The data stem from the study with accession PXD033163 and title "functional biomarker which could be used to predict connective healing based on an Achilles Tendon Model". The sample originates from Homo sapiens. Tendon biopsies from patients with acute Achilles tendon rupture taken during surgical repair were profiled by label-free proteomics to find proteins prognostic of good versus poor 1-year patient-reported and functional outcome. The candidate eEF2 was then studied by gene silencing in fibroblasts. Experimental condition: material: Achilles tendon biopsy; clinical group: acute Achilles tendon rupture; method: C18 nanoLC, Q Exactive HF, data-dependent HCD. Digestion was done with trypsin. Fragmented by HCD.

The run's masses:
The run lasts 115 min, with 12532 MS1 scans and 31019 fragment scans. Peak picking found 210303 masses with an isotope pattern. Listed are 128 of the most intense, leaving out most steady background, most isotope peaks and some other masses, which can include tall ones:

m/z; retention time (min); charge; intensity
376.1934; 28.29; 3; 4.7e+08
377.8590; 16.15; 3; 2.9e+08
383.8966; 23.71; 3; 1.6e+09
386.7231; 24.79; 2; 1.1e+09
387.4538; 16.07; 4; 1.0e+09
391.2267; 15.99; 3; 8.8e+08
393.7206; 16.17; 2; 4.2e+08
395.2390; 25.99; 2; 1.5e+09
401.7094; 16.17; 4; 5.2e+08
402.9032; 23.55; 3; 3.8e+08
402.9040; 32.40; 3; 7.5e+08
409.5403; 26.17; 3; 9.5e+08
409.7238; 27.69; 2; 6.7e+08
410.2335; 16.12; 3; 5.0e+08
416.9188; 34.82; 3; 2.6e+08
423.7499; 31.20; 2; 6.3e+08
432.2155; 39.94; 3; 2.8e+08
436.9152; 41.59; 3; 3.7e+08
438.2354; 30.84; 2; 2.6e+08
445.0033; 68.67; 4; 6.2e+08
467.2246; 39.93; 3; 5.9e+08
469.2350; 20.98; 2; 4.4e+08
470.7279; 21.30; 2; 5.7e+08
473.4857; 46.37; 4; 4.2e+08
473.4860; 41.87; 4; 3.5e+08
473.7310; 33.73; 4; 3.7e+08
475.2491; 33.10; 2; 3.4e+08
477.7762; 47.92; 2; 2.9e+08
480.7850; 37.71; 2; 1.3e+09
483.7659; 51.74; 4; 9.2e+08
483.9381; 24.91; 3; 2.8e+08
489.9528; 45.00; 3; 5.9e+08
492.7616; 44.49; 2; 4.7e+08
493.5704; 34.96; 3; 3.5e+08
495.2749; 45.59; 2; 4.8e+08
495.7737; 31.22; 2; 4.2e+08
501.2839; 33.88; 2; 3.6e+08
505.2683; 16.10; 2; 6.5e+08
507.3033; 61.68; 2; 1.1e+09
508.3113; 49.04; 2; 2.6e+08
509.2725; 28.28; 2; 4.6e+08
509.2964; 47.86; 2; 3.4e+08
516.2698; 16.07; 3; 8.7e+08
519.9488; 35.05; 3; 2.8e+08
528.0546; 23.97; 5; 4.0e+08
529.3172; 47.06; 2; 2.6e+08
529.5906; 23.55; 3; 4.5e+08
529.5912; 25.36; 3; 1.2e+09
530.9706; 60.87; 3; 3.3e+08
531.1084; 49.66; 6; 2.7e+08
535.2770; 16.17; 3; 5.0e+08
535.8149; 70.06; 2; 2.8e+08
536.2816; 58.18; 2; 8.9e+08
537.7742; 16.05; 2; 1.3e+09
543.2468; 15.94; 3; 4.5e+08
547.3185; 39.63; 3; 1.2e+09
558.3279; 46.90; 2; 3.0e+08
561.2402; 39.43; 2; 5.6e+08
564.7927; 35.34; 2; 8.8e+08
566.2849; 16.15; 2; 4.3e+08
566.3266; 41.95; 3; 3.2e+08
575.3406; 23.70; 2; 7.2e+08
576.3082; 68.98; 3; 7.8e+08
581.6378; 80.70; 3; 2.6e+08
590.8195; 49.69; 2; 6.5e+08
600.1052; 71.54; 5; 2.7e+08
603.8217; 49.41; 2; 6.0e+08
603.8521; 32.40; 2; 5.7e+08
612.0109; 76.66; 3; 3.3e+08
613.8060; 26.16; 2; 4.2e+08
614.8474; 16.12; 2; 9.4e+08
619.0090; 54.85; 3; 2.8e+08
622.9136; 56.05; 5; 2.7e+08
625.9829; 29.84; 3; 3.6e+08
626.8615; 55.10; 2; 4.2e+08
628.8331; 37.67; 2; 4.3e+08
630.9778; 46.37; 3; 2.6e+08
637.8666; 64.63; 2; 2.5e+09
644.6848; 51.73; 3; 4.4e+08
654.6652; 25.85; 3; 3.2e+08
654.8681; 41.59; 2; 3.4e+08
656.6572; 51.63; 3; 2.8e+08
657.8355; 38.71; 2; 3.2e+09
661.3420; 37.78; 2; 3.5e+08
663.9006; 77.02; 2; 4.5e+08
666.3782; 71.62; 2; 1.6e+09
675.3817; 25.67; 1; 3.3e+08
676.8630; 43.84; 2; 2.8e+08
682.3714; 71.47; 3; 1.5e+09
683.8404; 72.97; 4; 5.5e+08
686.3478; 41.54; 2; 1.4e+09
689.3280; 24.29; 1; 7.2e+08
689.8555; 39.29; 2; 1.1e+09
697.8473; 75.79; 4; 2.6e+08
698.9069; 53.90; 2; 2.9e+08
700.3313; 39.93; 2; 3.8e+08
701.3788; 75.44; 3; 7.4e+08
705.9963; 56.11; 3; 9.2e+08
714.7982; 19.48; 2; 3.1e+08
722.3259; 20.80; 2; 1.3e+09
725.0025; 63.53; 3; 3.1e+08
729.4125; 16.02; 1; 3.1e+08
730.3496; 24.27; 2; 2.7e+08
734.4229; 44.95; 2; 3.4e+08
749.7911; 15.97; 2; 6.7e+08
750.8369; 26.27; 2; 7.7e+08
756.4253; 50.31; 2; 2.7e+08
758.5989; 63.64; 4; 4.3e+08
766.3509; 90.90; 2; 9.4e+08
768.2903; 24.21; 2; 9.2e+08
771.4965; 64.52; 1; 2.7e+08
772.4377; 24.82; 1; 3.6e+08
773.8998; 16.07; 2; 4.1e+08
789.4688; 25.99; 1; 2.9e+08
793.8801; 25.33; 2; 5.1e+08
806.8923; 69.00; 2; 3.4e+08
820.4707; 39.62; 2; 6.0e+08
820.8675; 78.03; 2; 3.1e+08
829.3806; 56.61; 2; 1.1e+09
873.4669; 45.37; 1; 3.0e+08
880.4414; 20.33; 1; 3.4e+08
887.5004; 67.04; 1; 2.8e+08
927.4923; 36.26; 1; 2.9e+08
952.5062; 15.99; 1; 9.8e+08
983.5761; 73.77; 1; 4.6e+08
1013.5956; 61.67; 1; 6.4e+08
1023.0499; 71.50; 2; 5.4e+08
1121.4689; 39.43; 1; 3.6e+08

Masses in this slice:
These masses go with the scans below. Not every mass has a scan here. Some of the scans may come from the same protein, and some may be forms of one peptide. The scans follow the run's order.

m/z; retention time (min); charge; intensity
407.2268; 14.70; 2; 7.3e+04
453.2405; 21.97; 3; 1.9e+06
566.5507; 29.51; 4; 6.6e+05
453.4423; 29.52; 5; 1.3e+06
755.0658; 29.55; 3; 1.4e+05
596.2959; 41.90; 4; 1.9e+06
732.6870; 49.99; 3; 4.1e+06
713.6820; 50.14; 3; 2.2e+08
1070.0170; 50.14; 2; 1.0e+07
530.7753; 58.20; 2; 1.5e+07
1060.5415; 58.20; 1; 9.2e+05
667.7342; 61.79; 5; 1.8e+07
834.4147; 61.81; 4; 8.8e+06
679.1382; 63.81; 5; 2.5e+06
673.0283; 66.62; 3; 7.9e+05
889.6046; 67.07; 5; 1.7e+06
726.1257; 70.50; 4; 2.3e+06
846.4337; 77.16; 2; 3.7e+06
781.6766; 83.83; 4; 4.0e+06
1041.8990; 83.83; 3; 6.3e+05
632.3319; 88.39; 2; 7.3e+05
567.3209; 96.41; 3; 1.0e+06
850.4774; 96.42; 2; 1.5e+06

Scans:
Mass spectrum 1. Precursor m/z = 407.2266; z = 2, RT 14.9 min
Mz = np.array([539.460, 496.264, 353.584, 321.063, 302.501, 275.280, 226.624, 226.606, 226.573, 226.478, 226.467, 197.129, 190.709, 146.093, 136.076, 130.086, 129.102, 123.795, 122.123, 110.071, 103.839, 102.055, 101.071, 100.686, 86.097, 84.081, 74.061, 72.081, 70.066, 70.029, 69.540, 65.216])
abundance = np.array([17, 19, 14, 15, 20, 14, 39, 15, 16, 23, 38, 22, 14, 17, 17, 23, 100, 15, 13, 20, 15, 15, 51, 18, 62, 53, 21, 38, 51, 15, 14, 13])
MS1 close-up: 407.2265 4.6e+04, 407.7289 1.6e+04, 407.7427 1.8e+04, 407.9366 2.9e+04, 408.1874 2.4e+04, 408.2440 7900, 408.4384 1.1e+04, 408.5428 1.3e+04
Assignments: none made
Interpretation: not identified

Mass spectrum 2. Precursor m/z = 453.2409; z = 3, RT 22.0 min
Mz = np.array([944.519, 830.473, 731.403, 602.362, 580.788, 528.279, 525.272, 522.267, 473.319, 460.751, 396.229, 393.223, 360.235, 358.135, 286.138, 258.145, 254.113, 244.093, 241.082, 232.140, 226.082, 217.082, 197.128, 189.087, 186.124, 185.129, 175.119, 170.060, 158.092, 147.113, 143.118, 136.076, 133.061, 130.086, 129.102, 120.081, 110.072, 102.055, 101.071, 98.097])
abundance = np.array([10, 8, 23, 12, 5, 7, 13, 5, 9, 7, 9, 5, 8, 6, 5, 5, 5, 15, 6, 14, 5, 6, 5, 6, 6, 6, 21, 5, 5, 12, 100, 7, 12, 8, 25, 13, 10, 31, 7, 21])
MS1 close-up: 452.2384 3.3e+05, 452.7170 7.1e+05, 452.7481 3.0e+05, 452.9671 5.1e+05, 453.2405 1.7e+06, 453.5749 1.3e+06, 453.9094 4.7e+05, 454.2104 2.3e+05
Assignments:
* 175.119 = y1+ +R
* 232.140 = y2+ +G
* 360.235 = y3+ +K
* 473.319 = y4+ +L
* 602.362 = y5+ +E
* 731.403 = y6+ +E
* 830.473 = y7+ +V
* 944.519 = y8+ +N
* 286.138 = b2+ +[Carbamidomethyl]-ID
* 158.092 = y1-NH3+
* 528.279 = y9-NH3++
* 143.118 = a1+
* 258.145 = a2+
* 186.124 = int(KG)
* 244.093 = int(DQ)
* 358.135 = int(DQN)
* 101.071 = imm. Q
* 102.055 = imm. E
Interpretation: [Carbamidomethyl]-IDQNVEELKGR, 65%; ID[Carbamidomethyl]QNVEELKGR, 5%
These differ only in where the modification sits.
From: Apolipoprotein A-IV (APOA4, P06727), if the peptide is right

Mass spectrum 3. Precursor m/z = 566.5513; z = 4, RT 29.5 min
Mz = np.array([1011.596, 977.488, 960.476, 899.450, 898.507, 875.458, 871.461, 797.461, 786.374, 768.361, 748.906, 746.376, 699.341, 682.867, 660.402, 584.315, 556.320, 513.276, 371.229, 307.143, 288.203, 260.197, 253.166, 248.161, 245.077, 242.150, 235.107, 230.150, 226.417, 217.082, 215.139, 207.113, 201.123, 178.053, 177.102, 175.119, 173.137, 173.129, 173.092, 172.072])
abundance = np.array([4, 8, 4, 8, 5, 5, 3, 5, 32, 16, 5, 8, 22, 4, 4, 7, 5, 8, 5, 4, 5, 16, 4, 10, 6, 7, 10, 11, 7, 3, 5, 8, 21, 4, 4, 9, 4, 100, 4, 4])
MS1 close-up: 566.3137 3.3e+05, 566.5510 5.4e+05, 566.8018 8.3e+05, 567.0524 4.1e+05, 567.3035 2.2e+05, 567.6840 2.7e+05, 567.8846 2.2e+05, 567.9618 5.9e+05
Assignments:
* 260.197 = y2+ +LK
* 682.867 = y12++
* 513.276 = b4+
* 584.315 = b5+ +A
* 699.341 = b6+ +D
* 786.374 = b7+ +S
* 899.450 = b8+ +L
* 371.229 = y3-H2O+
* 253.166 = b2-NH3+
* 768.361 = b7-H2O+
* 871.461 = b16-H2O++
* 556.320 = a5+
Interpretation: LRENADSLQASLRPHADELK, 90%
From: Apolipoprotein A-IV (APOA4, P06727)

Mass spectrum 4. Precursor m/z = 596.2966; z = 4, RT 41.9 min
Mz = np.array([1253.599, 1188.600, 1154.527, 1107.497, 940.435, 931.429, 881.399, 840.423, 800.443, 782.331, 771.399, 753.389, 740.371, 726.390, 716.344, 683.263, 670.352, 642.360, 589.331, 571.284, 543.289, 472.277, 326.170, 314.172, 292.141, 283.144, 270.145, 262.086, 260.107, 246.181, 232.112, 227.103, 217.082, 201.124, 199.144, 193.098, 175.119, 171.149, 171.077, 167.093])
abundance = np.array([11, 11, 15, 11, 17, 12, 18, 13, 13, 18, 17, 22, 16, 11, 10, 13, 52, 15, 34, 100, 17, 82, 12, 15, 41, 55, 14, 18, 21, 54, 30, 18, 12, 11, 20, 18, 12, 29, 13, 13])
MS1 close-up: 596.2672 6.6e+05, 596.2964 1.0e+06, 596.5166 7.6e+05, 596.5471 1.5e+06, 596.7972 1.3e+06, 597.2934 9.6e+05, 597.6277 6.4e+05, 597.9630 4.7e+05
Assignments:
* 246.181 = y2+ +VK
* 472.277 = y4+ +PE
* 716.344 = y6+ +ED
* 940.435 = y8+ +SH
* 1154.527 = y10+ +DV
* 1253.599 = y11+ +V
* 571.284 = b5+
* 670.352 = b6+ +V
* 771.399 = b7+ +T
* 931.429 = b8+ +C[Carbamidomethyl]
* 753.389 = b7-H2O+
* 543.289 = a5+
* 642.360 = a6+
* 171.149 = int(VV-CO)
* 199.144 = int(VV)
* 201.124 = int(VT)
* 227.103 = int(PE)
* 232.112 = int(C[Carbamidomethyl]V-CO)
* 260.107 = int(C[Carbamidomethyl]V)
* 262.086 = int(TC[Carbamidomethyl])
* 314.172 = int(VVD)
* 326.170 = int(PEV)
Interpretation: SRTPEVTC[Carbamidomethyl]VVVDVSHEDPEVK, 99%
From: Immunoglobulin gamma-1 heavy chain (P0DOX5) (or a close relative)

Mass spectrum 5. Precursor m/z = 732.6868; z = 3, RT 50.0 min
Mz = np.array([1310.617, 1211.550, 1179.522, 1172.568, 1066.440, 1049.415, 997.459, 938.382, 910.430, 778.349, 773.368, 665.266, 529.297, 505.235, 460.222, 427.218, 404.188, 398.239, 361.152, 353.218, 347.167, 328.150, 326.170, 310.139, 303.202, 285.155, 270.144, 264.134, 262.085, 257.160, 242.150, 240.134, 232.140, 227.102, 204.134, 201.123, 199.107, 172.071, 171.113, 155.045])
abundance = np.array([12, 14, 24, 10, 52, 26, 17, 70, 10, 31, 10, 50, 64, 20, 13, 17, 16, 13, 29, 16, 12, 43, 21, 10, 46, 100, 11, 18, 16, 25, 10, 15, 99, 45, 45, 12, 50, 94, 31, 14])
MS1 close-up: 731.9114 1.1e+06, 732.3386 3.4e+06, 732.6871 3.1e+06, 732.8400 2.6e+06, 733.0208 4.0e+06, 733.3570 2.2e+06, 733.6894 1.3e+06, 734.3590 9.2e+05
Assignments: none made
Interpretation: not identified

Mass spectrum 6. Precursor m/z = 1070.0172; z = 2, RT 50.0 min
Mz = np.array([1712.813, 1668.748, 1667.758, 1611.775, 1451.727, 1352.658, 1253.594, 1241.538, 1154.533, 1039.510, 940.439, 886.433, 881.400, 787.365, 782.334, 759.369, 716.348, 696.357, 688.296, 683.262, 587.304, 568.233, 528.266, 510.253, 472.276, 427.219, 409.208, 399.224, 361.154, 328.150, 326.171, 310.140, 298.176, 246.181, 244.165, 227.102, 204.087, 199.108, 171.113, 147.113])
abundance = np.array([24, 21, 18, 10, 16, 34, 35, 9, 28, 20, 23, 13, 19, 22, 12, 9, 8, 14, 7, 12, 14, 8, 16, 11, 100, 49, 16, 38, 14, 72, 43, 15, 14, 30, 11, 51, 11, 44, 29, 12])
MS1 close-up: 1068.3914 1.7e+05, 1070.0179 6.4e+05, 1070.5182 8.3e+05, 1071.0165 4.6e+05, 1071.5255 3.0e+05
Against scan 4, the neutral mass is about 243.14 Da lighter. Recurring here: that scan's y2+, y4+, y6+, y8+, y10+ and y11+. Moved by the same mass: that scan's b5+ to 328.150 (b3+ here), b6+ to 427.219 (b4+ here), b7+ to 528.266 (b5+ here), b8+ to 688.296 (b6+ here).
Assignments:
* 147.113 = y1+ +K
* 246.181 = y2+ +V
* 472.276 = y4+ +PE
* 587.304 = y5+ +D
* 716.348 = y6+ +E
* 940.439 = y8+ +SH
* 1039.510 = y9+ +V
* 1154.533 = y10+ +D
* 1253.594 = y11+ +V
* 1352.658 = y12+ +V
* 1451.727 = y13+ +V
* 1611.775 = y14+ +C[Carbamidomethyl]
* 1712.813 = y15+ +T
* 199.108 = b2+ +TP
* 328.150 = b3+ +E
* 427.219 = b4+ +V
* 528.266 = b5+ +T
* 688.296 = b6+ +C[Carbamidomethyl]
* 787.365 = b7+ +V
* 886.433 = b8+ +V
* 1667.758 = b15+
* 310.140 = b3-H2O+
* 409.208 = b4-H2O+
* 510.253 = b5-H2O+
* 171.113 = a2+
* 399.224 = a4+
* 759.369 = a7+
* 227.102 = int(PE)
* 326.171 = int(PEV)
* 361.154 = int(VTC[Carbamidomethyl])
* 1668.748 = b15+ M+1
Interpretation: TPEVTC[Carbamidomethyl]VVVDVSHEDPEVK, 99%
From: Immunoglobulin gamma-1 heavy chain (P0DOX5) (or a close relative)

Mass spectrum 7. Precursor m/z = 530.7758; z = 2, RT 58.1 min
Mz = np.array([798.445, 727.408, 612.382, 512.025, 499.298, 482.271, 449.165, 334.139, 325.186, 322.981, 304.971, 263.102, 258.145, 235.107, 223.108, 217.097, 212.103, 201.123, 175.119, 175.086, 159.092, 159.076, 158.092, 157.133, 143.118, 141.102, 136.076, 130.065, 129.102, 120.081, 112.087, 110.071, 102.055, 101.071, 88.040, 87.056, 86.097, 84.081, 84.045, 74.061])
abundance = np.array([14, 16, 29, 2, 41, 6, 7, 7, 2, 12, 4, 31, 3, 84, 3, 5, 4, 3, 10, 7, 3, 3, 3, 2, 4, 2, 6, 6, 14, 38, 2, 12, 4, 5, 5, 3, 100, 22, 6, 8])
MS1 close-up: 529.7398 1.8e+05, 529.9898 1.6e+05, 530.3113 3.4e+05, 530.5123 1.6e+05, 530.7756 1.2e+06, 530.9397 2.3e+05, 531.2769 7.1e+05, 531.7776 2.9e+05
Assignments:
* 175.119 = y1+ +R
* 499.298 = y4+ +PNL
* 612.382 = y5+ +I
* 727.408 = y6+ +D
* 798.445 = y7+ +A
* 263.102 = b2+ +DF
* 334.139 = b3+ +A
* 449.165 = b4+ +D
* 158.092 = y1-NH3+
* 482.271 = y4-NH3+
* 88.040 = a1+
* 235.107 = a2+
* 212.103 = int(PN)
* 325.186 = int(IPN)
* 86.097 = imm. L/I
* 87.056 = imm. N
* 112.087 = imm. R-NH3
* 120.081 = imm. F
Interpretation: DFADIPNLR, 99%
From: Mimecan (OGN, P20774)

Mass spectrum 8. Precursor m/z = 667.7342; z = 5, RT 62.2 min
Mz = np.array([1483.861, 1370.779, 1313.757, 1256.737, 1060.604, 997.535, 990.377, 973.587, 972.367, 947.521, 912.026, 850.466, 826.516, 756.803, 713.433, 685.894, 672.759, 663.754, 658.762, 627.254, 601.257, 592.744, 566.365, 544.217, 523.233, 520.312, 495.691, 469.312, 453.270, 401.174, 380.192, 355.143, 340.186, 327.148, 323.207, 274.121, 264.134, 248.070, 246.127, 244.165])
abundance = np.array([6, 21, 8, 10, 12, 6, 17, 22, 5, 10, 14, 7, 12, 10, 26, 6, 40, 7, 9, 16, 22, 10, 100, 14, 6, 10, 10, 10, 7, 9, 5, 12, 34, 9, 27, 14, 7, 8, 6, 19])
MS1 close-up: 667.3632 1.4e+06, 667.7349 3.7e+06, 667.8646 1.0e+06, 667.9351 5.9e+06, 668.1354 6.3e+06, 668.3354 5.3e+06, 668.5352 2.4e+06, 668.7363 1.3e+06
Assignments:
* 244.165 = y2+ +PK
* 469.312 = y4+ +PK
* 566.365 = y5+ +P
* 713.433 = y6+ +F
* 826.516 = y7+ +L
* 973.587 = y8+ +F
* 1256.737 = y11+ +PSV
* 1313.757 = y12+ +G
* 1370.779 = y13+ +G
* 685.894 = y13++
* 1483.861 = y14+ +L
* 912.026 = y17++ +PEL
* 248.070 = b2+ +SC[Carbamidomethyl]
* 990.377 = b8+
* 495.691 = b8++
* 544.217 = b9++ +P
* 592.744 = b10++ +P
* 672.759 = b11++ +C[Carbamidomethyl]
* 756.803 = b13++ +PA
* 972.367 = b8-H2O+
* 663.754 = b11-H2O++
* 323.207 = int(PPK)
* 340.186 = int(PEL)
* 355.143 = int(C[Carbamidomethyl]PP)
* 453.270 = int(PELL)
* 523.233 = int(PPC[Carbamidomethyl]PA)
Interpretation: SC[Carbamidomethyl]DKTHTC[Carbamidomethyl]PPC[Carbamidomethyl]PAPELLGGPSVFLFPPKPK, 99%
From: Immunoglobulin gamma-1 heavy chain (P0DOX5) (or a close relative)

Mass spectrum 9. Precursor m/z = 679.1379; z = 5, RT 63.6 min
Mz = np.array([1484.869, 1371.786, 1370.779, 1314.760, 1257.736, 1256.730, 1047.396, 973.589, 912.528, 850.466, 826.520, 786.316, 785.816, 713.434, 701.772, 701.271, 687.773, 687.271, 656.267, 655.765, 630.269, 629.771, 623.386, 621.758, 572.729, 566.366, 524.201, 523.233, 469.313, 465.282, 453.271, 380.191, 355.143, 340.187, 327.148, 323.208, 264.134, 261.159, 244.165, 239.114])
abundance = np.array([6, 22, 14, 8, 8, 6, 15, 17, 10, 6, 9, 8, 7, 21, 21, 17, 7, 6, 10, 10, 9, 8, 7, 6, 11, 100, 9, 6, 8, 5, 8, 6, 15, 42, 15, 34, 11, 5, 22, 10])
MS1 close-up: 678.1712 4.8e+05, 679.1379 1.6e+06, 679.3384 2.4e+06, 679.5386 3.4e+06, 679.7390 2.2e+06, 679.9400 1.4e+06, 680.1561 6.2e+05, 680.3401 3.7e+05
Assignments:
* 244.165 = y2+ +PK
* 469.313 = y4+ +PK
* 566.366 = y5+ +P
* 713.434 = y6+ +F
* 826.520 = y7+ +L
* 973.589 = y8+ +F
* 1256.730 = y11+ +PSV
* 1370.779 = y13+ +GG
* 786.316 = b6+
* 1047.396 = b8+ +TC[Carbamidomethyl]
* 524.201 = b8++
* 572.729 = b9++ +P
* 701.271 = b11++ +PC[Carbamidomethyl]
* 239.114 = int(TH)
* 261.159 = int(FL)
* 323.208 = int(PPK)
* 340.187 = int(PEL)
* 355.143 = int(C[Carbamidomethyl]PP)
* 453.271 = int(PELL)
* 523.233 = int(PPC[Carbamidomethyl]PA)
* 701.772 = b11++ M+1
* 1257.736 = y11+ M+1
* 1371.786 = y13+ M+1
Interpretation: [Carbamidomethyl]-SC[Carbamidomethyl]DKTHTC[Carbamidomethyl]PPC[Carbamidomethyl]PAPELLGGPSVFLFPPKPK, 20%; SC[Carbamidomethyl]DKTH[Carbamidomethyl]TC[Carbamidomethyl]PPC[Carbamidomethyl]PAPELLGGPSVFLFPPKPK, 10%; SC[Carbamidomethyl]DK[Carbamidomethyl]THTC[Carbamidomethyl]PPC[Carbamidomethyl]PAPELLGGPSVFLFPPKPK, 5%
These differ only in where the modification sits.
From: Immunoglobulin gamma-1 heavy chain (P0DOX5) (or a close relative), if the peptide is right

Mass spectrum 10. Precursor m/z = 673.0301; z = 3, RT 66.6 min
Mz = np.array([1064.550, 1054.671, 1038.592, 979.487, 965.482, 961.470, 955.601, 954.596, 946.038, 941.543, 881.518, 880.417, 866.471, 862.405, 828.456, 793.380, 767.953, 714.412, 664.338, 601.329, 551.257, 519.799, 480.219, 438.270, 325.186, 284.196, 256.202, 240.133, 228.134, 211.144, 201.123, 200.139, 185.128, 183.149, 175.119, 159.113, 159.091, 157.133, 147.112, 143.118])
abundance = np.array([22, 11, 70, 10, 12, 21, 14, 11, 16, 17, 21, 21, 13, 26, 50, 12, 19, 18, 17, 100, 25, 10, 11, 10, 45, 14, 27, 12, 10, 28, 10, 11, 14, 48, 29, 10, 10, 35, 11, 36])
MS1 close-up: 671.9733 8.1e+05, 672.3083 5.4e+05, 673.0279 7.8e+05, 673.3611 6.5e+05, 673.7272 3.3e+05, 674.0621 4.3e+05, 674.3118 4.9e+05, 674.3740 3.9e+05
Assignments:
* 175.119 = y1+ +R
* 601.329 = y5+
* 714.412 = y6+ +L
* 828.456 = y7+ +N
* 941.543 = y8+ +L
* 1038.592 = y9+ +P
* 519.799 = y9++
* 480.219 = b4+
* 551.257 = b5+ +A
* 664.338 = b6+ +L
* 793.380 = b7+ +E
* 880.417 = b8+ +S
* 979.487 = b9+ +V
* 862.405 = b8-H2O+
* 961.470 = b9-H2O+
* 201.123 = a2+
* 157.133 = int(AL-CO)
* 183.149 = int(PL-CO)
* 185.128 = int(AL)
* 200.139 = int(LN-CO)
* 211.144 = int(PL)
* 228.134 = int(LN)
* 325.186 = int(PLN)
* 438.270 = int(PLNL)
Interpretation: LDHNALESVPLNLPESLR, 99%
From: Mimecan (OGN, P20774)

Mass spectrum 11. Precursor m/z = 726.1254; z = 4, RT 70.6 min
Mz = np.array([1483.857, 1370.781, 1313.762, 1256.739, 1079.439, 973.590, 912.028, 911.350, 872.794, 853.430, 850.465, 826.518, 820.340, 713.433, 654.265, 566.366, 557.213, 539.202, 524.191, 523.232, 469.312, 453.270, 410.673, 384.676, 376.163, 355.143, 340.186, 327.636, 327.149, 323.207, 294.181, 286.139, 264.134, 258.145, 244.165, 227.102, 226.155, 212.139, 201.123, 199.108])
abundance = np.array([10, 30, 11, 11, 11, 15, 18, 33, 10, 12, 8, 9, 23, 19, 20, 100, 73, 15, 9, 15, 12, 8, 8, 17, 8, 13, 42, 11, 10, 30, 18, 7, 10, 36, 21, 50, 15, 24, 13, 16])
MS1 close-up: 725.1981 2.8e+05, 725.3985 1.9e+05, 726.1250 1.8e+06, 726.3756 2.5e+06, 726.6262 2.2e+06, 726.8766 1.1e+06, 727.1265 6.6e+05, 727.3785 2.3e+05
Relative to scan 8, this peptide measures about 433.16 Da lighter. The peaks in common include scan 8's y6+, y7+, y8+, y11+, y12+, y13+, y14+ and y17++. Shifted by that mass, divided by the ion's charge: that scan's b8+ to 557.213 (b4+ here), b9++ to 327.636 (b5++ here), b10++ to 376.163 (b6++ here).
Assignments:
* 244.165 = y2+ +PK
* 469.312 = y4+ +PK
* 566.366 = y5+ +P
* 713.433 = y6+ +F
* 826.518 = y7+ +L
* 973.590 = y8+ +F
* 1256.739 = y11+ +PSV
* 1313.762 = y12+ +G
* 1370.781 = y13+ +G
* 1483.857 = y14+ +L
* 912.028 = y17++ +PEL
* 557.213 = b4+
* 654.265 = b5+ +P
* 327.636 = b5++
* 376.163 = b6++ +P
* 911.350 = b7+ +C[Carbamidomethyl]
* 1079.439 = b9+ +PA
* 226.155 = y2-H2O+
* 539.202 = b4-H2O+
* 199.108 = int(PE-CO)
* 227.102 = int(PE)
* 323.207 = int(PPK)
* 340.186 = int(PEL)
* 355.143 = int(C[Carbamidomethyl]PP)
* 453.270 = int(PELL)
* 523.232 = int(PPC[Carbamidomethyl]PA)
Interpretation: [Carbamidomethyl]-THTC[Carbamidomethyl]PPC[Carbamidomethyl]PAPELLGGPSVFLFPPKPK, 70%
From: Immunoglobulin gamma-1 heavy chain (P0DOX5) (or a close relative), if the peptide is right

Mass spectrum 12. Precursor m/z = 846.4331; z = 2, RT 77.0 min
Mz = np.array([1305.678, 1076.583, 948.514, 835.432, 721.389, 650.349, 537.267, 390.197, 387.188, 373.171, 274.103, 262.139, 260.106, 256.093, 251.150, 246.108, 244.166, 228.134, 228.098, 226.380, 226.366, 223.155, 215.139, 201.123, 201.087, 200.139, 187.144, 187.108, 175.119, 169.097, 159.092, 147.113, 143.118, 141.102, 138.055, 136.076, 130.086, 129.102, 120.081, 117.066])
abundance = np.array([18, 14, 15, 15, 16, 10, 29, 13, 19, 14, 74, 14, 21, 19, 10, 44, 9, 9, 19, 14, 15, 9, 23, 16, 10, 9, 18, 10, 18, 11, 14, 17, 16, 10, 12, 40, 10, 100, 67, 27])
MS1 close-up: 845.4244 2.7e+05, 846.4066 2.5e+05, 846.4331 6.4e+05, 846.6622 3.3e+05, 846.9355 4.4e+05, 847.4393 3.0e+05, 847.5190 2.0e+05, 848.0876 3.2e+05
Assignments:
* 147.113 = y1+ +K
* 262.139 = y2+ +D
* 390.197 = y3+ +Q
* 537.267 = y4+ +F
* 650.349 = y5+ +L
* 721.389 = y6+ +A
* 835.432 = y7+ +N
* 948.514 = y8+ +L
* 1076.583 = y9+ +Q
* 1305.678 = y11+ +TQ
* 274.103 = b2+ +[Carbamidomethyl]-SE
* 387.188 = b3+ +L
* 129.102 = y1-H2O+
* 130.086 = y1-NH3+
* 373.171 = y3-NH3+
* 256.093 = b2-H2O+
* 117.066 = a1+
* 246.108 = a2+
* 187.144 = int(LT-CO)
* 200.139 = int(LN-CO)
* 215.139 = int(LT)
* 228.134 = int(LN)
* 120.081 = imm. F
Interpretation: [Carbamidomethyl]-SELTQQLNALFQDK, 70%
From: Apolipoprotein A-IV (APOA4, P06727), if the peptide is right

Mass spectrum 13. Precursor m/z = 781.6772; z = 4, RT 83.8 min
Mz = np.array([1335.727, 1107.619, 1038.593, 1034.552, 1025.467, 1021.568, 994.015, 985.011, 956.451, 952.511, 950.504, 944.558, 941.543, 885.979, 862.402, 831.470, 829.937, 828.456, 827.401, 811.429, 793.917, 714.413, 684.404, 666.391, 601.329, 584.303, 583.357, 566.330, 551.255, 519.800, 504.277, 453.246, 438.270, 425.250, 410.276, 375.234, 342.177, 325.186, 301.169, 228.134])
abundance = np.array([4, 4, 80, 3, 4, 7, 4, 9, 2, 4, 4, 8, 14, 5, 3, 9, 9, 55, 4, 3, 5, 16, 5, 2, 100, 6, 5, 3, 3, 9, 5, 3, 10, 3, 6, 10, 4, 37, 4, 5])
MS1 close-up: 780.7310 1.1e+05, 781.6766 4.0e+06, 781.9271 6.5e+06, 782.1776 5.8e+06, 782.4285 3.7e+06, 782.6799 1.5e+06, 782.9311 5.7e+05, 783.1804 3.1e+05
Relative to scan 10, this peptide measures about 1106.61 Da heavier. Shared peaks include that scan's y5+, y6+, y7+, y8+, y9+ and y9++.
Assignments:
* 375.234 = y3+ +SLR
* 504.277 = y4+ +E
* 601.329 = y5+ +P
* 301.169 = y5++
* 714.413 = y6+ +L
* 828.456 = y7+ +N
* 941.543 = y8+ +L
* 1038.593 = y9+ +P
* 519.800 = y9++
* 583.357 = b5+
* 684.404 = b6+ +T
* 831.470 = b7+ +F
* 944.558 = b8+ +L
* 1107.619 = b9+ +Y
* 1335.727 = b11+ +LD
* 793.917 = b13++ +HN
* 885.979 = b15++ +AL
* 950.504 = b16++ +E
* 994.015 = b17++ +S
* 584.303 = y5-NH3+
* 811.429 = y7-NH3+
* 1021.568 = y9-NH3+
* 453.246 = b4-NH3+
* 566.330 = b5-NH3+
* 666.391 = b6-H2O+
* 985.011 = b17-H2O++
* 1034.552 = b18-H2O++
* 228.134 = int(LN)
* 325.186 = int(PLN)
* 342.177 = int(LNN)
* 438.270 = int(PLNL)
Interpretation: KLNNLTFLYLDHNALESVPLNLPESLR, 99%
From: Mimecan (OGN, P20774)

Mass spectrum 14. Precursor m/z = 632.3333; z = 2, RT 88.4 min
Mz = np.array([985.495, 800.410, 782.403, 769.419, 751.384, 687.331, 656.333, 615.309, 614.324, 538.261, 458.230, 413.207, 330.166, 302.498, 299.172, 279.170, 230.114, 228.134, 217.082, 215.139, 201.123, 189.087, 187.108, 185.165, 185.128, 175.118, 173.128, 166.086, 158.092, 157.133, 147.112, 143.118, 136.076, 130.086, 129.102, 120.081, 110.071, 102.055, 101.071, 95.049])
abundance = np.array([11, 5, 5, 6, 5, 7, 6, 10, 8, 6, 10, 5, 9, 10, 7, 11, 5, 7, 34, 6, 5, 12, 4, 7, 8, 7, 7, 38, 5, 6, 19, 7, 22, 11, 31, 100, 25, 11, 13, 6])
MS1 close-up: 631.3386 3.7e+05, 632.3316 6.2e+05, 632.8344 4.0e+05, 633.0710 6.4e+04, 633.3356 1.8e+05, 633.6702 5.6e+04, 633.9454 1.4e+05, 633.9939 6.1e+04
Assignments:
* 166.086 = y1+ +F
* 279.170 = y2+ +L
* 217.082 = b2+ +SE
* 330.166 = b3+ +L
* 687.331 = b6+ +TQQ
* 800.410 = b7+ +L
* 985.495 = b9+ +NA
* 413.207 = b4-H2O+
* 782.403 = b7-H2O+
* 189.087 = a2+
* 157.133 = int(AL-CO)
* 185.128 = int(AL)
* 215.139 = int(LT)
* 228.134 = int(LN)
* 230.114 = int(TQ)
* 299.172 = int(LNA)
* 101.071 = imm. Q
* 102.055 = imm. E
* 120.081 = imm. F
Interpretation: SELTQQLNALF, 99%
From: Apolipoprotein A-IV (APOA4, P06727)

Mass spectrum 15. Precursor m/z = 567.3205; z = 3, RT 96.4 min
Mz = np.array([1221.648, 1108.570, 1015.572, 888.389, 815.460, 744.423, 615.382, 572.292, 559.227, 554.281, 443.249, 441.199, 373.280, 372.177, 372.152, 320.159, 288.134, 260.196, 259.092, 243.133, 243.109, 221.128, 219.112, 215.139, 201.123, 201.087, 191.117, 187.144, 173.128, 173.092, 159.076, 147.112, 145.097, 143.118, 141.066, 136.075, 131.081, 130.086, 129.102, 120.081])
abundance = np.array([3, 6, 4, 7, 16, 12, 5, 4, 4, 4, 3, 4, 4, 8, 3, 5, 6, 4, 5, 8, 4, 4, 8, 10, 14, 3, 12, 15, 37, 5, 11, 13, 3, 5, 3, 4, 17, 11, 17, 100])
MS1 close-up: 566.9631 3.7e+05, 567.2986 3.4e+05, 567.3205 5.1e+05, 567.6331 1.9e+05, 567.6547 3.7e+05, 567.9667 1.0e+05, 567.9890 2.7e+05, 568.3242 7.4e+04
Assignments:
* 147.112 = y1+ +K
* 260.196 = y2+ +L
* 373.280 = y3+ +L
* 187.144 = y3++
* 615.382 = y5+ +NQ
* 744.423 = y6+ +E
* 815.460 = y7+ +A
* 1015.572 = y9+ +SL
* 201.123 = b2+ +SL
* 443.249 = b4+ +LE
* 572.292 = b5+ +E
* 129.102 = y1-H2O+
* 130.086 = y1-NH3+
* 554.281 = b5-H2O+
* 173.128 = a2+
* 372.152 = int(ENQ)
* 372.177 = int(LEE)
Interpretation: SLLEELSLAENQLLK, 99%
From: Mimecan (OGN, P20774)

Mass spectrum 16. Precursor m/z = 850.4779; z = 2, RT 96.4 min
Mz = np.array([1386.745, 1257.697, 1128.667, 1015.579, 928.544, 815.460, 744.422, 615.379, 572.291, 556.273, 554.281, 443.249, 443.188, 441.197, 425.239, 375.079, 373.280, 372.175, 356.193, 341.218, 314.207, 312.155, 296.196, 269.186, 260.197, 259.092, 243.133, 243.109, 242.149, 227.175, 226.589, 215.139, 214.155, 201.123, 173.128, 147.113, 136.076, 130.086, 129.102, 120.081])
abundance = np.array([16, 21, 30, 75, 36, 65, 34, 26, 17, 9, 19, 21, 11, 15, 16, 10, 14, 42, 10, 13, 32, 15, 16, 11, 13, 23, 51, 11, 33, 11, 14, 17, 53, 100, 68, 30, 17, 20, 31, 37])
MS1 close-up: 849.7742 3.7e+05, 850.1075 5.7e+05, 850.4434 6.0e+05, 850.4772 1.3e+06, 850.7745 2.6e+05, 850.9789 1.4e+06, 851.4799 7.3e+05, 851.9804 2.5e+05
Same neutral mass as scan 15, at another charge and at about the same time. Shared peaks include scan 15's b5+, y1+, y2+, y3+, y5+, y6+, y7+ and y9+.
Assignments:
* 147.113 = y1+ +K
* 260.197 = y2+ +L
* 373.280 = y3+ +L
* 615.379 = y5+ +NQ
* 744.422 = y6+ +E
* 815.460 = y7+ +A
* 928.544 = y8+ +L
* 1015.579 = y9+ +S
* 1128.667 = y10+ +L
* 1257.697 = y11+ +E
* 1386.745 = y12+ +E
* 201.123 = b2+ +SL
* 314.207 = b3+ +L
* 443.249 = b4+ +E
* 572.291 = b5+ +E
* 129.102 = y1-H2O+
* 130.086 = y1-NH3+
* 296.196 = b3-H2O+
* 425.239 = b4-H2O+
* 554.281 = b5-H2O+
* 173.128 = a2+
* 214.155 = int(QL-CO)
* 215.139 = int(LE-CO)
* 227.175 = int(LL)
* 242.149 = int(QL)
* 243.109 = int(NQ)
* 243.133 = int(LE)
* 259.092 = int(EE)
* 356.193 = int(NQL)
* 372.175 = int(LEE)
* 443.188 = int(AENQ)
Interpretation: SLLEELSLAENQLLK, 99%
From: Mimecan (OGN, P20774)

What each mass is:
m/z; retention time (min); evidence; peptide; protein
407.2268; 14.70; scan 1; unassigned; -
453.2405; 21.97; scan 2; [Carbamidomethyl]-IDQNVEELKGR (uncertain); APOA4, if the peptide is right
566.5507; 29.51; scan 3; LRENADSLQASLRPHADELK; APOA4
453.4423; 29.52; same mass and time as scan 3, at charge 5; LRENADSLQASLRPHADELK; APOA4
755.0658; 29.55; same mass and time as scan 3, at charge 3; LRENADSLQASLRPHADELK; APOA4
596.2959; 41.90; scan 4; SRTPEVTC[Carbamidomethyl]VVVDVSHEDPEVK; Immunoglobulin gamma-1 heavy chain (P0DOX5) (or a close relative)
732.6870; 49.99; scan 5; unassigned; -
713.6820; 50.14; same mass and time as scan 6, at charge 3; TPEVTC[Carbamidomethyl]VVVDVSHEDPEVK; Immunoglobulin gamma-1 heavy chain (P0DOX5) (or a close relative)
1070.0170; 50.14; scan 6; TPEVTC[Carbamidomethyl]VVVDVSHEDPEVK; Immunoglobulin gamma-1 heavy chain (P0DOX5) (or a close relative)
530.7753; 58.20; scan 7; DFADIPNLR; OGN
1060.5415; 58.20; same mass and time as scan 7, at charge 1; DFADIPNLR; OGN
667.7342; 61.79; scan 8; SC[Carbamidomethyl]DKTHTC[Carbamidomethyl]PPC[Carbamidomethyl]PAPELLGGPSVFLFPPKPK; Immunoglobulin gamma-1 heavy chain (P0DOX5) (or a close relative)
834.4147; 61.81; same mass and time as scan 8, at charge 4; SC[Carbamidomethyl]DKTHTC[Carbamidomethyl]PPC[Carbamidomethyl]PAPELLGGPSVFLFPPKPK; Immunoglobulin gamma-1 heavy chain (P0DOX5) (or a close relative)
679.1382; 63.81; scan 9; [Carbamidomethyl]-SC[Carbamidomethyl]DKTHTC[Carbamidomethyl]PPC[Carbamidomethyl]PAPELLGGPSVFLFPPKPK (only a guess); Immunoglobulin gamma-1 heavy chain (P0DOX5) (or a close relative), if the peptide is right
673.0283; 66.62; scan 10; LDHNALESVPLNLPESLR; OGN
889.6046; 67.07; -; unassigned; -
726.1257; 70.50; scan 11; [Carbamidomethyl]-THTC[Carbamidomethyl]PPC[Carbamidomethyl]PAPELLGGPSVFLFPPKPK (uncertain); Immunoglobulin gamma-1 heavy chain (P0DOX5) (or a close relative), if the peptide is right
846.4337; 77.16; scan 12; [Carbamidomethyl]-SELTQQLNALFQDK (uncertain); APOA4, if the peptide is right
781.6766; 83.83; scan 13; KLNNLTFLYLDHNALESVPLNLPESLR; OGN
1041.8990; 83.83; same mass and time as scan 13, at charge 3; KLNNLTFLYLDHNALESVPLNLPESLR; OGN
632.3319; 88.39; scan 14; SELTQQLNALF; APOA4
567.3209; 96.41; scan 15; SLLEELSLAENQLLK; OGN
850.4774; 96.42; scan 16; SLLEELSLAENQLLK; OGN

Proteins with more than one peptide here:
- Scans 3 and 14: 2 peptides of Apolipoprotein A-IV (APOA4, P06727). These scans cover residues 52-62 and 168-187 of its 396 residues. Scans 2 and 12 may belong here too.
- Scans 4, 6 and 8: 3 peptides of Immunoglobulin gamma-1 heavy chain (P0DOX5). These scans cover residues 221-250 and 256-276 of its 449 residues. Each could also come from a close relative. Scans 9 and 11 may belong here too.
- Scans 7, 10, 13, 15 and 16: 4 peptides of Mimecan (OGN, P20774). These scans cover residues 138-146, 167-181 and 211-237 of its 298 residues.